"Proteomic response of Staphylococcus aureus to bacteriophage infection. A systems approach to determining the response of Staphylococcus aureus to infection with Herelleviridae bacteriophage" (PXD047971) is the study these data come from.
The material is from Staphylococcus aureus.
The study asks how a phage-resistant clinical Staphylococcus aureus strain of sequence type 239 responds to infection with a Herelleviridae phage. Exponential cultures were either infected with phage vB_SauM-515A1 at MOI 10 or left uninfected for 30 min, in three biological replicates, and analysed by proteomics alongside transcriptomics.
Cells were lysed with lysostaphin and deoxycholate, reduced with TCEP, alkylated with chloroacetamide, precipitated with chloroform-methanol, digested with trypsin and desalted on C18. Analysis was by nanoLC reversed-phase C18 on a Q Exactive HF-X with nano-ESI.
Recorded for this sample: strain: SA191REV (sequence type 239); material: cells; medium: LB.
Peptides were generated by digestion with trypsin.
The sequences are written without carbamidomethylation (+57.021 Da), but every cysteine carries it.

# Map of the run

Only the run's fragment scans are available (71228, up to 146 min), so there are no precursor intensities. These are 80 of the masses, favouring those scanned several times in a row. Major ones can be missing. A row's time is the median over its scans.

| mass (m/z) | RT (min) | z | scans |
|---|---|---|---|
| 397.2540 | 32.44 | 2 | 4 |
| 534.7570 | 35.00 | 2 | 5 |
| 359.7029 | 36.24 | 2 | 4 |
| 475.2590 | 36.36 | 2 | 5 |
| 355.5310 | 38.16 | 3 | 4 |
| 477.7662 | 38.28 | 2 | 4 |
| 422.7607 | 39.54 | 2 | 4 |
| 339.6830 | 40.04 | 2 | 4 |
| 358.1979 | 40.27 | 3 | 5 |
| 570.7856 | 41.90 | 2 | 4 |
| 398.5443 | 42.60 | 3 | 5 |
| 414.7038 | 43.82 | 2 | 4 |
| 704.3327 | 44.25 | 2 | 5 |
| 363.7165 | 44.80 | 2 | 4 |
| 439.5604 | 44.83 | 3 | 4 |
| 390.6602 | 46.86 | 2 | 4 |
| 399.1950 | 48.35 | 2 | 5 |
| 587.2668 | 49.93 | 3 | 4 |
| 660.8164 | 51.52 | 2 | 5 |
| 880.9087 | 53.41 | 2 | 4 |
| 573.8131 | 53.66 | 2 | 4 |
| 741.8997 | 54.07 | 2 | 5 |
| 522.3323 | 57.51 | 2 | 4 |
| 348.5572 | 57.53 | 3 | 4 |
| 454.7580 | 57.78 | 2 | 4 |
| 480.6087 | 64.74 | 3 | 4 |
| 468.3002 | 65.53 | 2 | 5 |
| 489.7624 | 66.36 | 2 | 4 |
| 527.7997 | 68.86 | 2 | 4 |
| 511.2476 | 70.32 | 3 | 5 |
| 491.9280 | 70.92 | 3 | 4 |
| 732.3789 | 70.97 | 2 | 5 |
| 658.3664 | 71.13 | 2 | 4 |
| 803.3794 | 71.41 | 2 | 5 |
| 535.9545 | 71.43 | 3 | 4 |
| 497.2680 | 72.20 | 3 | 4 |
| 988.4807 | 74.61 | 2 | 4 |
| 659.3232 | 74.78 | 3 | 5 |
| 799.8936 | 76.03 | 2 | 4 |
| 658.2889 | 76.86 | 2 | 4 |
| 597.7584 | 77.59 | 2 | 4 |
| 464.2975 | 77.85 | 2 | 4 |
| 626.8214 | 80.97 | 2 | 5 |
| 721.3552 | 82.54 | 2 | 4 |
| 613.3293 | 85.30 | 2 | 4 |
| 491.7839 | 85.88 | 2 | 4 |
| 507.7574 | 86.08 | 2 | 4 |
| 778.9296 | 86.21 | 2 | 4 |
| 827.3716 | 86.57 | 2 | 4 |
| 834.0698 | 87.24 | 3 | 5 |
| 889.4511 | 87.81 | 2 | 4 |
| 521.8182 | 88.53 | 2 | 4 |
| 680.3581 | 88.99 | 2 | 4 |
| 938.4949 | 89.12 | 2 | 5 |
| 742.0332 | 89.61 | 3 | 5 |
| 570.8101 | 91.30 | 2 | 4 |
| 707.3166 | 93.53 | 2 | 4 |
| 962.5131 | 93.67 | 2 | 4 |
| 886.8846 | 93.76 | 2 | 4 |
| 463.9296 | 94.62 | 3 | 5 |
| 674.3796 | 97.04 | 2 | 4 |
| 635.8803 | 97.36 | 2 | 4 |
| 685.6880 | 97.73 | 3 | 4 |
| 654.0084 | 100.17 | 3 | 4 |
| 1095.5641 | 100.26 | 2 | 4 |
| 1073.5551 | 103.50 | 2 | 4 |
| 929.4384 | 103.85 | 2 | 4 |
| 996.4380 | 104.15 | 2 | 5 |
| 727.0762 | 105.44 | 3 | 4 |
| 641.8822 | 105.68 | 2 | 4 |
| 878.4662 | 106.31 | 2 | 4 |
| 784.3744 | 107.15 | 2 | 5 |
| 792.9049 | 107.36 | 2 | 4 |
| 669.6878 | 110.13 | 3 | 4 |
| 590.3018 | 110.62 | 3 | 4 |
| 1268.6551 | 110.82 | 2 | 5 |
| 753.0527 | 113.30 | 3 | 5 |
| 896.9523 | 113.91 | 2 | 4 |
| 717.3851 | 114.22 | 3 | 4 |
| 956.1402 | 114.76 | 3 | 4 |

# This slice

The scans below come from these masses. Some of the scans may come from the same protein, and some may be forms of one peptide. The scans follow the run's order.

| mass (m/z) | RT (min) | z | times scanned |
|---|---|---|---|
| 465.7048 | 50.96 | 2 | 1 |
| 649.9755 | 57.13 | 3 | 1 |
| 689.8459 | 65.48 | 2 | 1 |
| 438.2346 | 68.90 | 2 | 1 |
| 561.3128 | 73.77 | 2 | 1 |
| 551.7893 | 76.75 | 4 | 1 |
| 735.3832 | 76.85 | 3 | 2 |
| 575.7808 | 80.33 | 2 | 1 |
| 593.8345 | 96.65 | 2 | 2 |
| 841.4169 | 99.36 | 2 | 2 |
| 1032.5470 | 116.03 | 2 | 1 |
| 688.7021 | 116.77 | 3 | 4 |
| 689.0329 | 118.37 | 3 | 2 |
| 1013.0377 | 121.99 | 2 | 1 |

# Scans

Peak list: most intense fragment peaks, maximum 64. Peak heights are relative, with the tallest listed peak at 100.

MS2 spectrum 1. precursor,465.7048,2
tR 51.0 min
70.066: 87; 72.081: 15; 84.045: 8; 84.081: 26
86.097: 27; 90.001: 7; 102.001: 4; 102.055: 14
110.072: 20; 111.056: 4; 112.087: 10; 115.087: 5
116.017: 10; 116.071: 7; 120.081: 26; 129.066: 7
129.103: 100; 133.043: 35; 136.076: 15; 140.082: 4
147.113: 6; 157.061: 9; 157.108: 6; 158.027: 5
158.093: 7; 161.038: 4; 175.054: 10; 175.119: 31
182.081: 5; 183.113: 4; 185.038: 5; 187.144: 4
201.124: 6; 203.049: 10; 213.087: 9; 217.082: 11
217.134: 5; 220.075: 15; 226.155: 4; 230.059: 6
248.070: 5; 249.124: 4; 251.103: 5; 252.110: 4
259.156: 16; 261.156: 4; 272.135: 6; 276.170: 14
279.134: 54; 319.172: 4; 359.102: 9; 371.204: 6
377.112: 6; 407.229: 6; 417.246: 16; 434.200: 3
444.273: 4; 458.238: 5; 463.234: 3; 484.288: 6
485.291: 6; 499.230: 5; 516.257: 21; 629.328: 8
Putative IDs:
- CSEFKPY | 30%
Fragment matches: 70.066 -> immonium P, 84.045 -> immonium E-H2O, 84.081 -> immonium K-NH3, 102.055 -> immonium E, 120.081 -> immonium F, 133.043 -> a1, 136.076 -> immonium Y, 182.081 -> y1, 220.075 -> a2, 230.059 -> b2-H2O, 248.070 -> b2, 279.134 -> y2, 359.102 -> b3-H2O, 377.112 -> b3, 407.229 -> y3

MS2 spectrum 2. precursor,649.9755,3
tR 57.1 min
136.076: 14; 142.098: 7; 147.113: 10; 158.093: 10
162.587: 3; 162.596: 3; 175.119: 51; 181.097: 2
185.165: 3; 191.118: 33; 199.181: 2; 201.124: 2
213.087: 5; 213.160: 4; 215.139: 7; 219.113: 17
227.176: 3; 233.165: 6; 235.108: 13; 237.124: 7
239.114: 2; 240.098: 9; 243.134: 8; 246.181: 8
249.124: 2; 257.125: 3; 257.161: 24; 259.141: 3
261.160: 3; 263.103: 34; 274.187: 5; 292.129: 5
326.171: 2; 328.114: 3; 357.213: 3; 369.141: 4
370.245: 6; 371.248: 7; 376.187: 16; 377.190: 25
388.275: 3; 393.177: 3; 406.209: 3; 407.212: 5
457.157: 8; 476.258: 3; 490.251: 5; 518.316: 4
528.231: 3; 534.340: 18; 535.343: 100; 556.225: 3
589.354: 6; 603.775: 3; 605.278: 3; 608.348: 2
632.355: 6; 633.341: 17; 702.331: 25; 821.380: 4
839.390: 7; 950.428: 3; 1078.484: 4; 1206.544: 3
Putative IDs:
- AFIETYQQQHPDDEVK | 90%
Fragment matches: 136.076 -> immonium Y, 147.113 -> y1, 191.118 -> a2, 219.113 -> b2, 246.181 -> y2, 328.114 -> int(PDD), 357.213 -> y3-H2O, 393.177 -> int(TYQ), 457.157 -> int(PDDE), 490.251 -> y4, 556.225 -> int(PDDEV), 603.775 -> y10-NH3(2+), 605.278 -> y5, 702.331 -> y6, 821.380 -> y7-H2O, 839.390 -> y7, 950.428 -> y8-NH3, 1078.484 -> y9-NH3, 1206.544 -> y10-NH3

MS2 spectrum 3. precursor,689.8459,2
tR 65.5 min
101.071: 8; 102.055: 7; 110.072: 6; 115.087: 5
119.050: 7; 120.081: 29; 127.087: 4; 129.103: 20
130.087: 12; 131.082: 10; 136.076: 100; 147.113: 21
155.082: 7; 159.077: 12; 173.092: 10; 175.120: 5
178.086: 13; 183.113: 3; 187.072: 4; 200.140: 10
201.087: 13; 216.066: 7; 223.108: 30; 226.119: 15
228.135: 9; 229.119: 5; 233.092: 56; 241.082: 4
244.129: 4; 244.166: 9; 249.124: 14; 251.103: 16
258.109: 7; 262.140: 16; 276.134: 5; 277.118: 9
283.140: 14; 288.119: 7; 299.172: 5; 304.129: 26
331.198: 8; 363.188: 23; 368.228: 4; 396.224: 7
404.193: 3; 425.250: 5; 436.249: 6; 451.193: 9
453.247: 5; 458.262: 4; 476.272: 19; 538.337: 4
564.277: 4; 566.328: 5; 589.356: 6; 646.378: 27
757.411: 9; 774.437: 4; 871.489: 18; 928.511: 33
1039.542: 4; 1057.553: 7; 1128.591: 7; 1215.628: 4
Putative IDs:
- YSAEGPQGLLTDK | 99%
Fragment matches: 101.071 -> immonium Q, 102.055 -> immonium E, 127.087 -> int(GP-CO), 129.103 -> y1-H2O, 130.087 -> y1-NH3, 131.082 -> int(SA-CO), 136.076 -> immonium Y, 147.113 -> y1, 155.082 -> int(GP), 159.077 -> int(SA), 173.092 -> int(AE-CO), 187.072 -> int(EG), 201.087 -> int(AE), 223.108 -> a2, 226.119 -> int(PQ), 233.092 -> b2-H2O, 244.129 -> y2-H2O, 251.103 -> b2, 258.109 -> int(AEG), 262.140 -> y2, 283.140 -> int(GPQ), 288.119 -> int(SAE), 299.172 -> int(QGL), 304.129 -> b3-H2O, 363.188 -> y3, 396.224 -> int(PQGL), 436.249 -> y8(2+), 458.262 -> y4-H2O, 476.272 -> y4, 589.356 -> y5, 646.378 -> y6, 757.411 -> y7-NH3, 774.437 -> y7, 871.489 -> y8, 928.511 -> y9, 1039.542 -> y10-H2O, 1057.553 -> y10, 1128.591 -> y11, 1215.628 -> y12

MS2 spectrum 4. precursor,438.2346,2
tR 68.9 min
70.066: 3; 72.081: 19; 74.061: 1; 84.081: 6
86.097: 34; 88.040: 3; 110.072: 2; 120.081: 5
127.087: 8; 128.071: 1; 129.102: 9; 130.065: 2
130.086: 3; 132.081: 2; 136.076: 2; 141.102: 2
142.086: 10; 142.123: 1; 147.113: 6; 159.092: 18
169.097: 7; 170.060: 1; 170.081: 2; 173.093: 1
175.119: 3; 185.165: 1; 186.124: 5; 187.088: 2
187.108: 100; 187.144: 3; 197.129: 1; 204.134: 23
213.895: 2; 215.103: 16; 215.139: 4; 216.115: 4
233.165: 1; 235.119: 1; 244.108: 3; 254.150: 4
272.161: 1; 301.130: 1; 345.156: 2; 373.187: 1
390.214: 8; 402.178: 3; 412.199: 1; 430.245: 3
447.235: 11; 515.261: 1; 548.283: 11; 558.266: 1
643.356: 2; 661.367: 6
Putative IDs:
- DVLTGWGK | 99%
Fragment matches: 72.081 -> immonium V, 74.061 -> immonium T, 84.081 -> immonium K-NH3, 86.097 -> immonium L/I, 88.040 -> a1, 129.102 -> y1-H2O, 130.086 -> y1-NH3, 147.113 -> y1, 159.092 -> immonium W, 186.124 -> y2-H2O, 187.108 -> a2, 187.144 -> int(LT-CO), 197.129 -> int(LT-H2O), 204.134 -> y2, 215.103 -> b2, 215.139 -> int(LT), 216.115 -> int(GW-CO), 244.108 -> int(GW), 254.150 -> int(LTG-H2O), 272.161 -> int(LTG), 301.130 -> int(GWG), 345.156 -> int(TGW), 373.187 -> y3-NH3, 390.214 -> y3, 402.178 -> int(TGWG), 447.235 -> y4, 548.283 -> y5, 643.356 -> y6-H2O, 661.367 -> y6

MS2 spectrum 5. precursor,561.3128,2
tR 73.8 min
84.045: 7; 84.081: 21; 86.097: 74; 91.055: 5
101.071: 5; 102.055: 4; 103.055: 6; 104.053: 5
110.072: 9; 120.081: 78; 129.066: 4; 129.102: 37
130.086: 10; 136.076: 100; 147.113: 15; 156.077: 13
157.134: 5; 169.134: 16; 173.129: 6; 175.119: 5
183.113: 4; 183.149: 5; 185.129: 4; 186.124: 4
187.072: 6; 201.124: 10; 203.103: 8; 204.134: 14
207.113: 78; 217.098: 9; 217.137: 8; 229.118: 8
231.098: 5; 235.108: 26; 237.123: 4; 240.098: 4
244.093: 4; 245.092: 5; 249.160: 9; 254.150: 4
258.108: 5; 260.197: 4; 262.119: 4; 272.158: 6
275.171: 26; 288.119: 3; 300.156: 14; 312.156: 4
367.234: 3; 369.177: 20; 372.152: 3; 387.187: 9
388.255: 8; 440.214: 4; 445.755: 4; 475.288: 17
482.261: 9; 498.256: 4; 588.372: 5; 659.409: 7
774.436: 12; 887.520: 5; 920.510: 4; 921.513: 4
Putative IDs:
- AYIDAISIAGK | 99%
Fragment matches: 84.081 -> immonium K-NH3, 86.097 -> immonium L/I, 101.071 -> int(AG-CO), 129.066 -> int(AG), 129.102 -> y1-H2O, 130.086 -> y1-NH3, 136.076 -> immonium Y, 147.113 -> y1, 157.134 -> int(AI-CO), 173.129 -> int(IS-CO), 183.113 -> int(IS-H2O), 185.129 -> int(AI), 186.124 -> y2-H2O, 187.072 -> int(DA), 201.124 -> int(IS), 204.134 -> y2, 207.113 -> a2, 217.098 -> b2-H2O, 229.118 -> int(ID), 235.108 -> b2, 254.150 -> int(AIS-H2O), 272.158 -> int(AIS), 275.171 -> y3, 300.156 -> int(IDA), 387.187 -> int(DAIS), 388.255 -> y4, 475.288 -> y5, 588.372 -> y6, 659.409 -> y7, 774.436 -> y8, 887.520 -> y9

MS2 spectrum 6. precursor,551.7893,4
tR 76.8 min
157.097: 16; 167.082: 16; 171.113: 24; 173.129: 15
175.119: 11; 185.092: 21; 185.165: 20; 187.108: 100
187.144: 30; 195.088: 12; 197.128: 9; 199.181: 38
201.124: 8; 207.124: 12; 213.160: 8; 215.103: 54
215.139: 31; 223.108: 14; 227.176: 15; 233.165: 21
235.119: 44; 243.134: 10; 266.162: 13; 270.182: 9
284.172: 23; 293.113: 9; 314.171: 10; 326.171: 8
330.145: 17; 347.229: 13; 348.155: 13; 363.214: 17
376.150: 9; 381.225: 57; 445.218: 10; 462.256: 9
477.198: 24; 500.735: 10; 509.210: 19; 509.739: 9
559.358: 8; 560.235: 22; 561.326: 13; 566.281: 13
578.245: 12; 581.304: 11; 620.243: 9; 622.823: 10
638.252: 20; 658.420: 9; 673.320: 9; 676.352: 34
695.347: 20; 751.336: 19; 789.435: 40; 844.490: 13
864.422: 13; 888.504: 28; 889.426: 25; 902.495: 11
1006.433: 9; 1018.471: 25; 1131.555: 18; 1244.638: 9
Putative IDs:
- LGVPSYETIIIEGHNAEPHK | 99%
Fragment matches: 171.113 -> b2, 266.162 -> y2-H2O, 270.182 -> b3, 284.172 -> y2, 330.145 -> int(PSY-H2O), 348.155 -> int(PSY), 363.214 -> y3-H2O, 381.225 -> y3, 445.218 -> y8(2+), 477.198 -> int(PSYE), 500.735 -> y9-H2O(2+), 509.739 -> y9(2+), 566.281 -> y10(2+), 578.245 -> int(PSYET), 581.304 -> y5, 622.823 -> y11(2+), 695.347 -> y6, 889.426 -> y8, 1018.471 -> y9, 1131.555 -> y10, 1244.638 -> y11

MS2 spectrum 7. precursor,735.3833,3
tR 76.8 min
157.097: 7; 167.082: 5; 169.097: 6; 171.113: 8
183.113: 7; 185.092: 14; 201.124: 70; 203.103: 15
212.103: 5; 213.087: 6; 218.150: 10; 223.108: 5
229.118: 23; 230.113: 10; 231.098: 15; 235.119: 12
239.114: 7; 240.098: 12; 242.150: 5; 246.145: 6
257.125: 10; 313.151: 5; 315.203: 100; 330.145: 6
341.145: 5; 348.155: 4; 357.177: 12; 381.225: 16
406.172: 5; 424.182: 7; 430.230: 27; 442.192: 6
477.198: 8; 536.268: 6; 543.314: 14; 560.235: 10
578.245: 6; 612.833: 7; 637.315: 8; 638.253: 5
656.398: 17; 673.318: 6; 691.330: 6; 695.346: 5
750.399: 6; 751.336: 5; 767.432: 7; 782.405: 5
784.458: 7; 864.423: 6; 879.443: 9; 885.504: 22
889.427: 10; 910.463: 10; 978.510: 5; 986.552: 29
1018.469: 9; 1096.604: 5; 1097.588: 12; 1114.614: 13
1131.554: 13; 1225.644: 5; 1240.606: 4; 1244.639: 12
The same neutral mass as scan 6, in a different charge state and at about the same time. The peaks in common include scan 6's b2, y3, y6, y8, y9, y10 and y11.
Putative IDs:
- LGVPSYETIIIEGHNAEPHK | 90%
Fragment matches: 171.113 -> b2, 381.225 -> y3, 695.346 -> y6, 889.427 -> y8, 1018.469 -> y9, 1131.554 -> y10, 1244.639 -> y11

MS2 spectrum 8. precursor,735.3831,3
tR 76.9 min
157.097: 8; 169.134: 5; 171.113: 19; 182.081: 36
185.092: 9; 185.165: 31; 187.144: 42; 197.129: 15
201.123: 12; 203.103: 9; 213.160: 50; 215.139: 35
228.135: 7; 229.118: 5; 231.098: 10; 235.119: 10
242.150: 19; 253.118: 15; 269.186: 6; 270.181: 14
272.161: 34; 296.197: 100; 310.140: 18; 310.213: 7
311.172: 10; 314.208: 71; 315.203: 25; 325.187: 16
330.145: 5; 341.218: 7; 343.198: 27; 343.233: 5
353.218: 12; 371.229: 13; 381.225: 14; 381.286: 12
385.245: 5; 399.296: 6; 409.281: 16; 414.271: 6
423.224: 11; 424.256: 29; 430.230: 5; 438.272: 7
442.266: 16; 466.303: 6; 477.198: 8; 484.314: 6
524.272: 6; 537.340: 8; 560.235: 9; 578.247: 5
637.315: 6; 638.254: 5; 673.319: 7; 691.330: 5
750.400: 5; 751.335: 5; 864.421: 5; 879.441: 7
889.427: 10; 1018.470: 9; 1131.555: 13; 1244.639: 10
Same precursor as scan 7 and at about the same time. Recurring here: scan 7's b2, y3, y8, y9, y10 and y11.
Putative IDs:
- LGVPSYETIIIEGHNAEPHK | 90%
Fragment matches: 171.113 -> b2, 270.181 -> b3, 381.225 -> y3, 889.427 -> y8, 1018.470 -> y9, 1131.555 -> y10, 1244.639 -> y11

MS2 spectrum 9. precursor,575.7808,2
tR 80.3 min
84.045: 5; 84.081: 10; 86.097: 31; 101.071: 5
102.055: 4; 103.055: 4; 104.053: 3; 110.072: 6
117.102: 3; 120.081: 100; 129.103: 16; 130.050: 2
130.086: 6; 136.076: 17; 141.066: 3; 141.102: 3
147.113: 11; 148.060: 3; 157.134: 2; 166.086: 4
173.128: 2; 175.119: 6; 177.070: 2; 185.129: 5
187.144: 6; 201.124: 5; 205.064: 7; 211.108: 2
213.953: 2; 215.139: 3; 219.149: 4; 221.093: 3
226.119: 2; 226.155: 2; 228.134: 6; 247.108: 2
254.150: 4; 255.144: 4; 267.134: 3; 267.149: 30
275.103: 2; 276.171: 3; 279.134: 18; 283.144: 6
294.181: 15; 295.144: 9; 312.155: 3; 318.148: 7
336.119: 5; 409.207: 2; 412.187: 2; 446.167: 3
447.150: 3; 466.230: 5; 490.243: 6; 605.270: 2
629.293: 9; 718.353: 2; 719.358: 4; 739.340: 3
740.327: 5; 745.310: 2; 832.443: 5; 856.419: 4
Putative IDs:
- FFVQYGDFK | 99%
Fragment matches: 84.045 -> immonium Q-NH3, 84.081 -> immonium K-NH3, 101.071 -> immonium Q, 120.081 -> immonium F, 129.103 -> y1-H2O, 130.086 -> y1-NH3, 136.076 -> immonium Y, 147.113 -> y1, 221.093 -> int(YG), 228.134 -> int(VQ), 267.149 -> a2, 276.171 -> y2-H2O, 294.181 -> y2, 295.144 -> b2, 336.119 -> int(YGD), 409.207 -> y3, 466.230 -> y4, 629.293 -> y5, 739.340 -> y6-H2O, 740.327 -> y6-NH3, 856.419 -> y7

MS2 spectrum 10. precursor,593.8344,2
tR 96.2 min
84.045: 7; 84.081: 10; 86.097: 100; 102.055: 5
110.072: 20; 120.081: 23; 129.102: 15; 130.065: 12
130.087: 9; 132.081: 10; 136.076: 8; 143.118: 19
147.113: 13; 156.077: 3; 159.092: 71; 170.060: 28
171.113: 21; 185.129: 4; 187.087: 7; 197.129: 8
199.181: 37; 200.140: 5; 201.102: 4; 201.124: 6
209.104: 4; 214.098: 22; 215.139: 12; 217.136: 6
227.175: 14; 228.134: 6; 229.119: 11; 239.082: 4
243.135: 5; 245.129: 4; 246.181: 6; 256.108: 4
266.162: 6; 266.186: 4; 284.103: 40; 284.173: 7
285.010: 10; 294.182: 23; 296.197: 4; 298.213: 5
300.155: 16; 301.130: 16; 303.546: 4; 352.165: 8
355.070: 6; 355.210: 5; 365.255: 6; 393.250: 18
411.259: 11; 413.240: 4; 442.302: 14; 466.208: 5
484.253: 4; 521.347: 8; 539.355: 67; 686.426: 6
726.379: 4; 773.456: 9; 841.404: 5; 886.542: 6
Putative IDs:
- WNLSFPPVVK | 99%
Fragment matches: 84.081 -> immonium K-NH3, 86.097 -> immonium L/I, 120.081 -> immonium F, 129.102 -> y1-H2O, 130.087 -> y1-NH3, 147.113 -> y1, 159.092 -> immonium W, 197.129 -> int(PV), 200.140 -> int(NL-CO), 201.124 -> int(LS), 217.136 -> int(FP-CO), 228.134 -> int(NL), 245.129 -> int(FP), 246.181 -> y2, 284.103 -> b2-NH3, 294.182 -> int(PPV), 296.197 -> int(PVV), 301.130 -> b2, 393.250 -> int(PPVV), 442.302 -> y4, 539.355 -> y5, 686.426 -> y6, 773.456 -> y7, 886.542 -> y8
Probable second peptide in the scan: LIAVEILNADLEEAHK (3+), giving 227.175 -> b2, 284.173 -> y2, 298.213 -> b3, 355.210 -> y3, 484.253 -> y4, 726.379 -> y6, 841.404 -> y7

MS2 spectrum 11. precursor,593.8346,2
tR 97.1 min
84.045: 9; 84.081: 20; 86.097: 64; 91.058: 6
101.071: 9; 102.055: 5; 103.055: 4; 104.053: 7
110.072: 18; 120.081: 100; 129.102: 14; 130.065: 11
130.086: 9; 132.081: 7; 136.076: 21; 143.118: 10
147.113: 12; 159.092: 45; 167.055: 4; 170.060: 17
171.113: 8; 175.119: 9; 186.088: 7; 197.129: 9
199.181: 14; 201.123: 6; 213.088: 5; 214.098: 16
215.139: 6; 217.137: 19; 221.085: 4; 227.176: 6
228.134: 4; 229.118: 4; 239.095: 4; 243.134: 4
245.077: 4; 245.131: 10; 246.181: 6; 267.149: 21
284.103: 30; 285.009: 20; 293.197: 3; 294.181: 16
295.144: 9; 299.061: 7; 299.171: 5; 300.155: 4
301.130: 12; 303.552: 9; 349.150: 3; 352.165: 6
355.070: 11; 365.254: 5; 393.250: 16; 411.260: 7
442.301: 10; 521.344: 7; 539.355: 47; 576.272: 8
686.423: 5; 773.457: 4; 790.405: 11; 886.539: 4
Same precursor as scan 10. Shared peaks include scan 10's b2, y1, y2, y4, y5, y6, y7 and y8.
Putative IDs:
- WNLSFPPVVK | 99%
Fragment matches: 84.081 -> immonium K-NH3, 86.097 -> immonium L/I, 120.081 -> immonium F, 129.102 -> y1-H2O, 130.086 -> y1-NH3, 147.113 -> y1, 159.092 -> immonium W, 197.129 -> int(PV), 201.123 -> int(LS), 228.134 -> int(NL), 246.181 -> y2, 284.103 -> b2-NH3, 294.181 -> int(PPV), 301.130 -> b2, 393.250 -> int(PPVV), 442.301 -> y4, 539.355 -> y5, 686.423 -> y6, 773.457 -> y7, 886.539 -> y8

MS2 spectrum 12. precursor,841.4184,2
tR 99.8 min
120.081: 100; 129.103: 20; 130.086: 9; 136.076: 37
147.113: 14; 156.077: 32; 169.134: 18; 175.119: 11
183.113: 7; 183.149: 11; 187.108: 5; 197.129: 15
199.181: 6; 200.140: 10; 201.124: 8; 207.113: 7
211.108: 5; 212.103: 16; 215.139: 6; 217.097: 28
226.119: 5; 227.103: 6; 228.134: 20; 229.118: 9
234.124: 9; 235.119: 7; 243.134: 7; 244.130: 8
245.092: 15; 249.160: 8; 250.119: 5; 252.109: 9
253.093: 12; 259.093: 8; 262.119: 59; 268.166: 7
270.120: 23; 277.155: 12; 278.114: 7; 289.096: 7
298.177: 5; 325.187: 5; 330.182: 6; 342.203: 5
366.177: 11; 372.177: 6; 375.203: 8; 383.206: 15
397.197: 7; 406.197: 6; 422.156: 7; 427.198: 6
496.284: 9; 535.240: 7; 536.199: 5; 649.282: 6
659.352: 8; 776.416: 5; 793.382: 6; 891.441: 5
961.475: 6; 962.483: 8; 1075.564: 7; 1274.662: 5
Putative IDs:
- FNLNYEEIYILNH | 99%
Fragment matches: 120.081 -> immonium F, 136.076 -> immonium Y, 156.077 -> y1, 200.140 -> int(NL-CO), 215.139 -> int(EI-CO), 228.134 -> int(NL), 234.124 -> a2, 243.134 -> int(EI), 245.092 -> b2-NH3, 249.160 -> int(IY-CO), 250.119 -> int(NY-CO), 252.109 -> y2-H2O, 253.093 -> y2-NH3, 259.093 -> int(EE), 262.119 -> b2, 270.120 -> y2, 277.155 -> int(IY), 278.114 -> int(NY), 366.177 -> y3-NH3, 372.177 -> int(EEI), 375.203 -> b3, 383.206 -> y3, 406.197 -> int(EIY), 422.156 -> int(YEE), 496.284 -> y4, 535.240 -> int(YEEI), 536.199 -> int(NYEE), 659.352 -> y5

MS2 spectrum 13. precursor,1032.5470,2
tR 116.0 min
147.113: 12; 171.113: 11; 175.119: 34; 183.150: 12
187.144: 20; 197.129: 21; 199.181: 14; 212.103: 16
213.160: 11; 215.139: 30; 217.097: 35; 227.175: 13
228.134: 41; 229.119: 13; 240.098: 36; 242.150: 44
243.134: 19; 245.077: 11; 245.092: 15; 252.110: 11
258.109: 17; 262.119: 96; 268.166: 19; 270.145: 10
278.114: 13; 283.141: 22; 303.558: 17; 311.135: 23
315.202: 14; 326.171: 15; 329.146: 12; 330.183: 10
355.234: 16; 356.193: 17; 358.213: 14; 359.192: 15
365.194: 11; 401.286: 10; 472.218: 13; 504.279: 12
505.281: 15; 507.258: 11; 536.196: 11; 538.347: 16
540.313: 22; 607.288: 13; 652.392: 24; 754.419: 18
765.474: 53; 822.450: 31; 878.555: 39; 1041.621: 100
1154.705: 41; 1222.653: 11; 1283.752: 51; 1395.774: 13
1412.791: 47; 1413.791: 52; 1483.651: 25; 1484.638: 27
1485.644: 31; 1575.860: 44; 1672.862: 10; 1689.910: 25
Relative to scan 12, the neutral mass is about 382.26 Da heavier. Shared peaks include scan 12's b2. Moved by the same mass: that scan's y1 to 538.347 (y4 here), y2 to 652.392 (y5 here), y3 to 765.474 (y6 here), y4 to 878.555 (y7 here), y5 to 1041.621 (y8 here).
Putative IDs:
- FNLNYEEIYILNHILR | 99%
Fragment matches: 175.119 -> y1, 199.181 -> int(IL-CO), 215.139 -> int(EI-CO), 227.175 -> int(IL), 228.134 -> int(NL), 243.134 -> int(EI), 245.092 -> b2-NH3, 252.110 -> int(NH), 262.119 -> b2, 278.114 -> int(NY), 365.194 -> int(LNH), 401.286 -> y3, 472.218 -> b4-NH3, 504.279 -> int(YILN), 536.196 -> int(NYEE), 538.347 -> y4, 652.392 -> y5, 765.474 -> y6, 878.555 -> y7, 1041.621 -> y8, 1154.705 -> y9, 1283.752 -> y10, 1395.774 -> y11-NH3, 1412.791 -> y11, 1413.791 -> y11 iso1, 1575.860 -> y12, 1672.862 -> y13-NH3, 1689.910 -> y13

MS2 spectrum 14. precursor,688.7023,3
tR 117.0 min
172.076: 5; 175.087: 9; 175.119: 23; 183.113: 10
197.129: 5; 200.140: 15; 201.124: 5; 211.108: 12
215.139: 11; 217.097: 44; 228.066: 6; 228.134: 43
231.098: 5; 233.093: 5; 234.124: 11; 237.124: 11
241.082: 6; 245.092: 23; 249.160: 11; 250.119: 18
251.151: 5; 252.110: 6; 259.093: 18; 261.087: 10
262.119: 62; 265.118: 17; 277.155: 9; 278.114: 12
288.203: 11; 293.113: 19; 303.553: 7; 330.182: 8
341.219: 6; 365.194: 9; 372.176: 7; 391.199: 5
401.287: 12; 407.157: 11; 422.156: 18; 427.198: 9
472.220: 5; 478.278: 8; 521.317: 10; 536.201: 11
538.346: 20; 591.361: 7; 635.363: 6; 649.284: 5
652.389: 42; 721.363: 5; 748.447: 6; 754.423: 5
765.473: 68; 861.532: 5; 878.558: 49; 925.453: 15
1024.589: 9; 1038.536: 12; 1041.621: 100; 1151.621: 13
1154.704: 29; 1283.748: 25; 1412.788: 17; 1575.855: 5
Same neutral mass as scan 13, at another charge. Recurring here: scan 13's y5, y6, y7, y8, y9, y10, y11 and y12.
Putative IDs:
- FNLNYEEIYILNHILR | 99%
Fragment matches: 175.119 -> y1, 200.140 -> int(NL-CO), 228.134 -> int(NL), 231.098 -> int(EE-CO), 234.124 -> a2, 241.082 -> int(EE-H2O), 245.092 -> b2-NH3, 249.160 -> int(IY-CO), 250.119 -> int(NY-CO), 251.151 -> int(HI), 252.110 -> int(NH), 259.093 -> int(EE), 262.119 -> b2, 265.118 -> int(YE-CO), 277.155 -> int(IY), 278.114 -> int(NY), 288.203 -> y2, 293.113 -> int(YE), 341.219 -> int(ILN), 365.194 -> int(LNH), 372.176 -> int(EEI), 391.199 -> int(LNY), 401.287 -> y3, 407.157 -> int(NYE), 422.156 -> int(YEE), 472.220 -> b4-NH3, 478.278 -> int(ILNH), 521.317 -> y8(2+), 536.201 -> int(NYEE), 538.346 -> y4, 635.363 -> y5-NH3, 652.389 -> y5, 748.447 -> y6-NH3, 765.473 -> y6, 861.532 -> y7-NH3, 878.558 -> y7, 1024.589 -> y8-NH3, 1041.621 -> y8, 1154.704 -> y9, 1283.748 -> y10, 1412.788 -> y11, 1575.855 -> y12

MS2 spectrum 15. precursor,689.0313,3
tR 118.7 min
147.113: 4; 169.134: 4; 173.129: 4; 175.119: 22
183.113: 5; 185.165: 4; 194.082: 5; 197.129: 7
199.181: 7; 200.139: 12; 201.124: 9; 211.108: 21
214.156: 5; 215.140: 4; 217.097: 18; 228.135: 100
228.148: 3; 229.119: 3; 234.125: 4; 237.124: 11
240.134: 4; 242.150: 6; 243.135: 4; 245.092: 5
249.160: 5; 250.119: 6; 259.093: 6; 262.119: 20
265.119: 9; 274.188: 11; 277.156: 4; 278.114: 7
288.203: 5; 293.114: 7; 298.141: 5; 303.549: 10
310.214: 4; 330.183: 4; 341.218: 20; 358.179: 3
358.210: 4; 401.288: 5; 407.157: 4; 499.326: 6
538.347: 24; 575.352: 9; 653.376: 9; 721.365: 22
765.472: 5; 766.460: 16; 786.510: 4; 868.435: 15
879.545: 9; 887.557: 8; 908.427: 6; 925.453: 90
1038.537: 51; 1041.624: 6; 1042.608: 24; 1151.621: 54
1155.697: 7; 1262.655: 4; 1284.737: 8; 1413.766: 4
Compared with scan 14, this peptide measures about 0.99 Da heavier. The peaks in common include that scan's b2, y1, y2, y3 and y4. Shifted by that mass: that scan's y5 to 653.376, y6 to 766.460, y7 to 879.545, y8 to 1042.608, y9 to 1155.697.
Putative IDs:
- FNLNYEEIYILN(+0.98)HILR | 99%
Fragment matches: 175.119 -> y1, 234.125 -> a2, 245.092 -> b2-NH3, 262.119 -> b2, 288.203 -> y2, 358.179 -> b3-NH3, 401.288 -> y3, 407.157 -> int(NYE), 538.347 -> y4, 653.376 -> y5, 766.460 -> y6, 879.545 -> y7, 1042.608 -> y8, 1155.697 -> y9, 1284.737 -> y10, 1413.766 -> y11

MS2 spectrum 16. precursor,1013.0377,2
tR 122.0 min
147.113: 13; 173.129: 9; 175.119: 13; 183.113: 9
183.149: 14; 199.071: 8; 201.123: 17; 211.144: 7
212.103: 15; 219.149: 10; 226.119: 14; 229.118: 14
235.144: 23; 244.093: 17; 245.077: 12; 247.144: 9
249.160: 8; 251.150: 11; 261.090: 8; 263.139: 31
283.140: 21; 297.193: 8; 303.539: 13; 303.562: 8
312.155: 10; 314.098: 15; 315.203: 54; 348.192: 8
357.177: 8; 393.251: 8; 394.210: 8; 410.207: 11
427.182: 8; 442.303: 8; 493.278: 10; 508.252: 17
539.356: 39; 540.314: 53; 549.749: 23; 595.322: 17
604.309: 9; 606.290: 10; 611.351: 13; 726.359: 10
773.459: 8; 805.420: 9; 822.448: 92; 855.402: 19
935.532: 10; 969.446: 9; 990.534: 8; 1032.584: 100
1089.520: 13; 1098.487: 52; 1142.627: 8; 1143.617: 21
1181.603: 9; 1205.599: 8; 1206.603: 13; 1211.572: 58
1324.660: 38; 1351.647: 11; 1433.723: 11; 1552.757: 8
Putative IDs:
- YVFVTPMWNLSFPPVVK picked at isotope +1 | 55%
- YVFVTPMWN(+0.98)LSFPPVVK | 5%
Fragment matches under the best match: 147.113 -> y1, 235.144 -> a2, 263.139 -> b2, 410.207 -> b3, 442.303 -> y4, 539.356 -> y5, 773.459 -> y7

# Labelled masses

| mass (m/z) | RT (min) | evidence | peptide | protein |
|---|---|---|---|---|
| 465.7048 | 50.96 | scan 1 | CSEFKPY (only a guess) | sarR, if the peptide is right |
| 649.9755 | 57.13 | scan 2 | AFIETYQQQHPDDEVK | azoR |
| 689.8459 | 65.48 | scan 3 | YSAEGPQGLLTDK | azoR |
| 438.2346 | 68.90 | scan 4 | DVLTGWGK | azoR |
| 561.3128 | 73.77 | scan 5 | AYIDAISIAGK | azoR |
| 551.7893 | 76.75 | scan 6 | LGVPSYETIIIEGHNAEPHK | azoR |
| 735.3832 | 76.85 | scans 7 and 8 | LGVPSYETIIIEGHNAEPHK | azoR |
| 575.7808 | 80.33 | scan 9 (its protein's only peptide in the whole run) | FFVQYGDFK | SAV0097 (or a close relative) (rests on one peptide) |
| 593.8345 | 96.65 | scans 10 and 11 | WNLSFPPVVK | azoR |
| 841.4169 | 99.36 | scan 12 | FNLNYEEIYILNH | sarR |
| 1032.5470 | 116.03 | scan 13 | FNLNYEEIYILNHILR | sarR |
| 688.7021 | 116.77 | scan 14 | FNLNYEEIYILNHILR | sarR |
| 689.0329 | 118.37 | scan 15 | FNLNYEEIYILN(+0.98)HILR | sarR |
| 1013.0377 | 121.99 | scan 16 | YVFVTPMWNLSFPPVVK picked at isotope +1 (uncertain) | azoR, if the peptide is right |

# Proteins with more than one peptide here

- Scans 2, 3, 4, 5, 6, 7, 8, 10 and 11: 6 peptides of FMN-dependent NADH:quinone oxidoreductase (azoR, Q99X11). These scans cover residues 25-40, 55-62, 100-120, 124-136 and 170-189 of its 208 residues. Scan 16 may belong here too.
- Scans 12, 13, 14 and 15: 2 peptides of HTH-type transcriptional regulator SarR (sarR, Q7A2M3). These scans cover residues 28-43 of its 115 residues. Scan 1 may belong here too.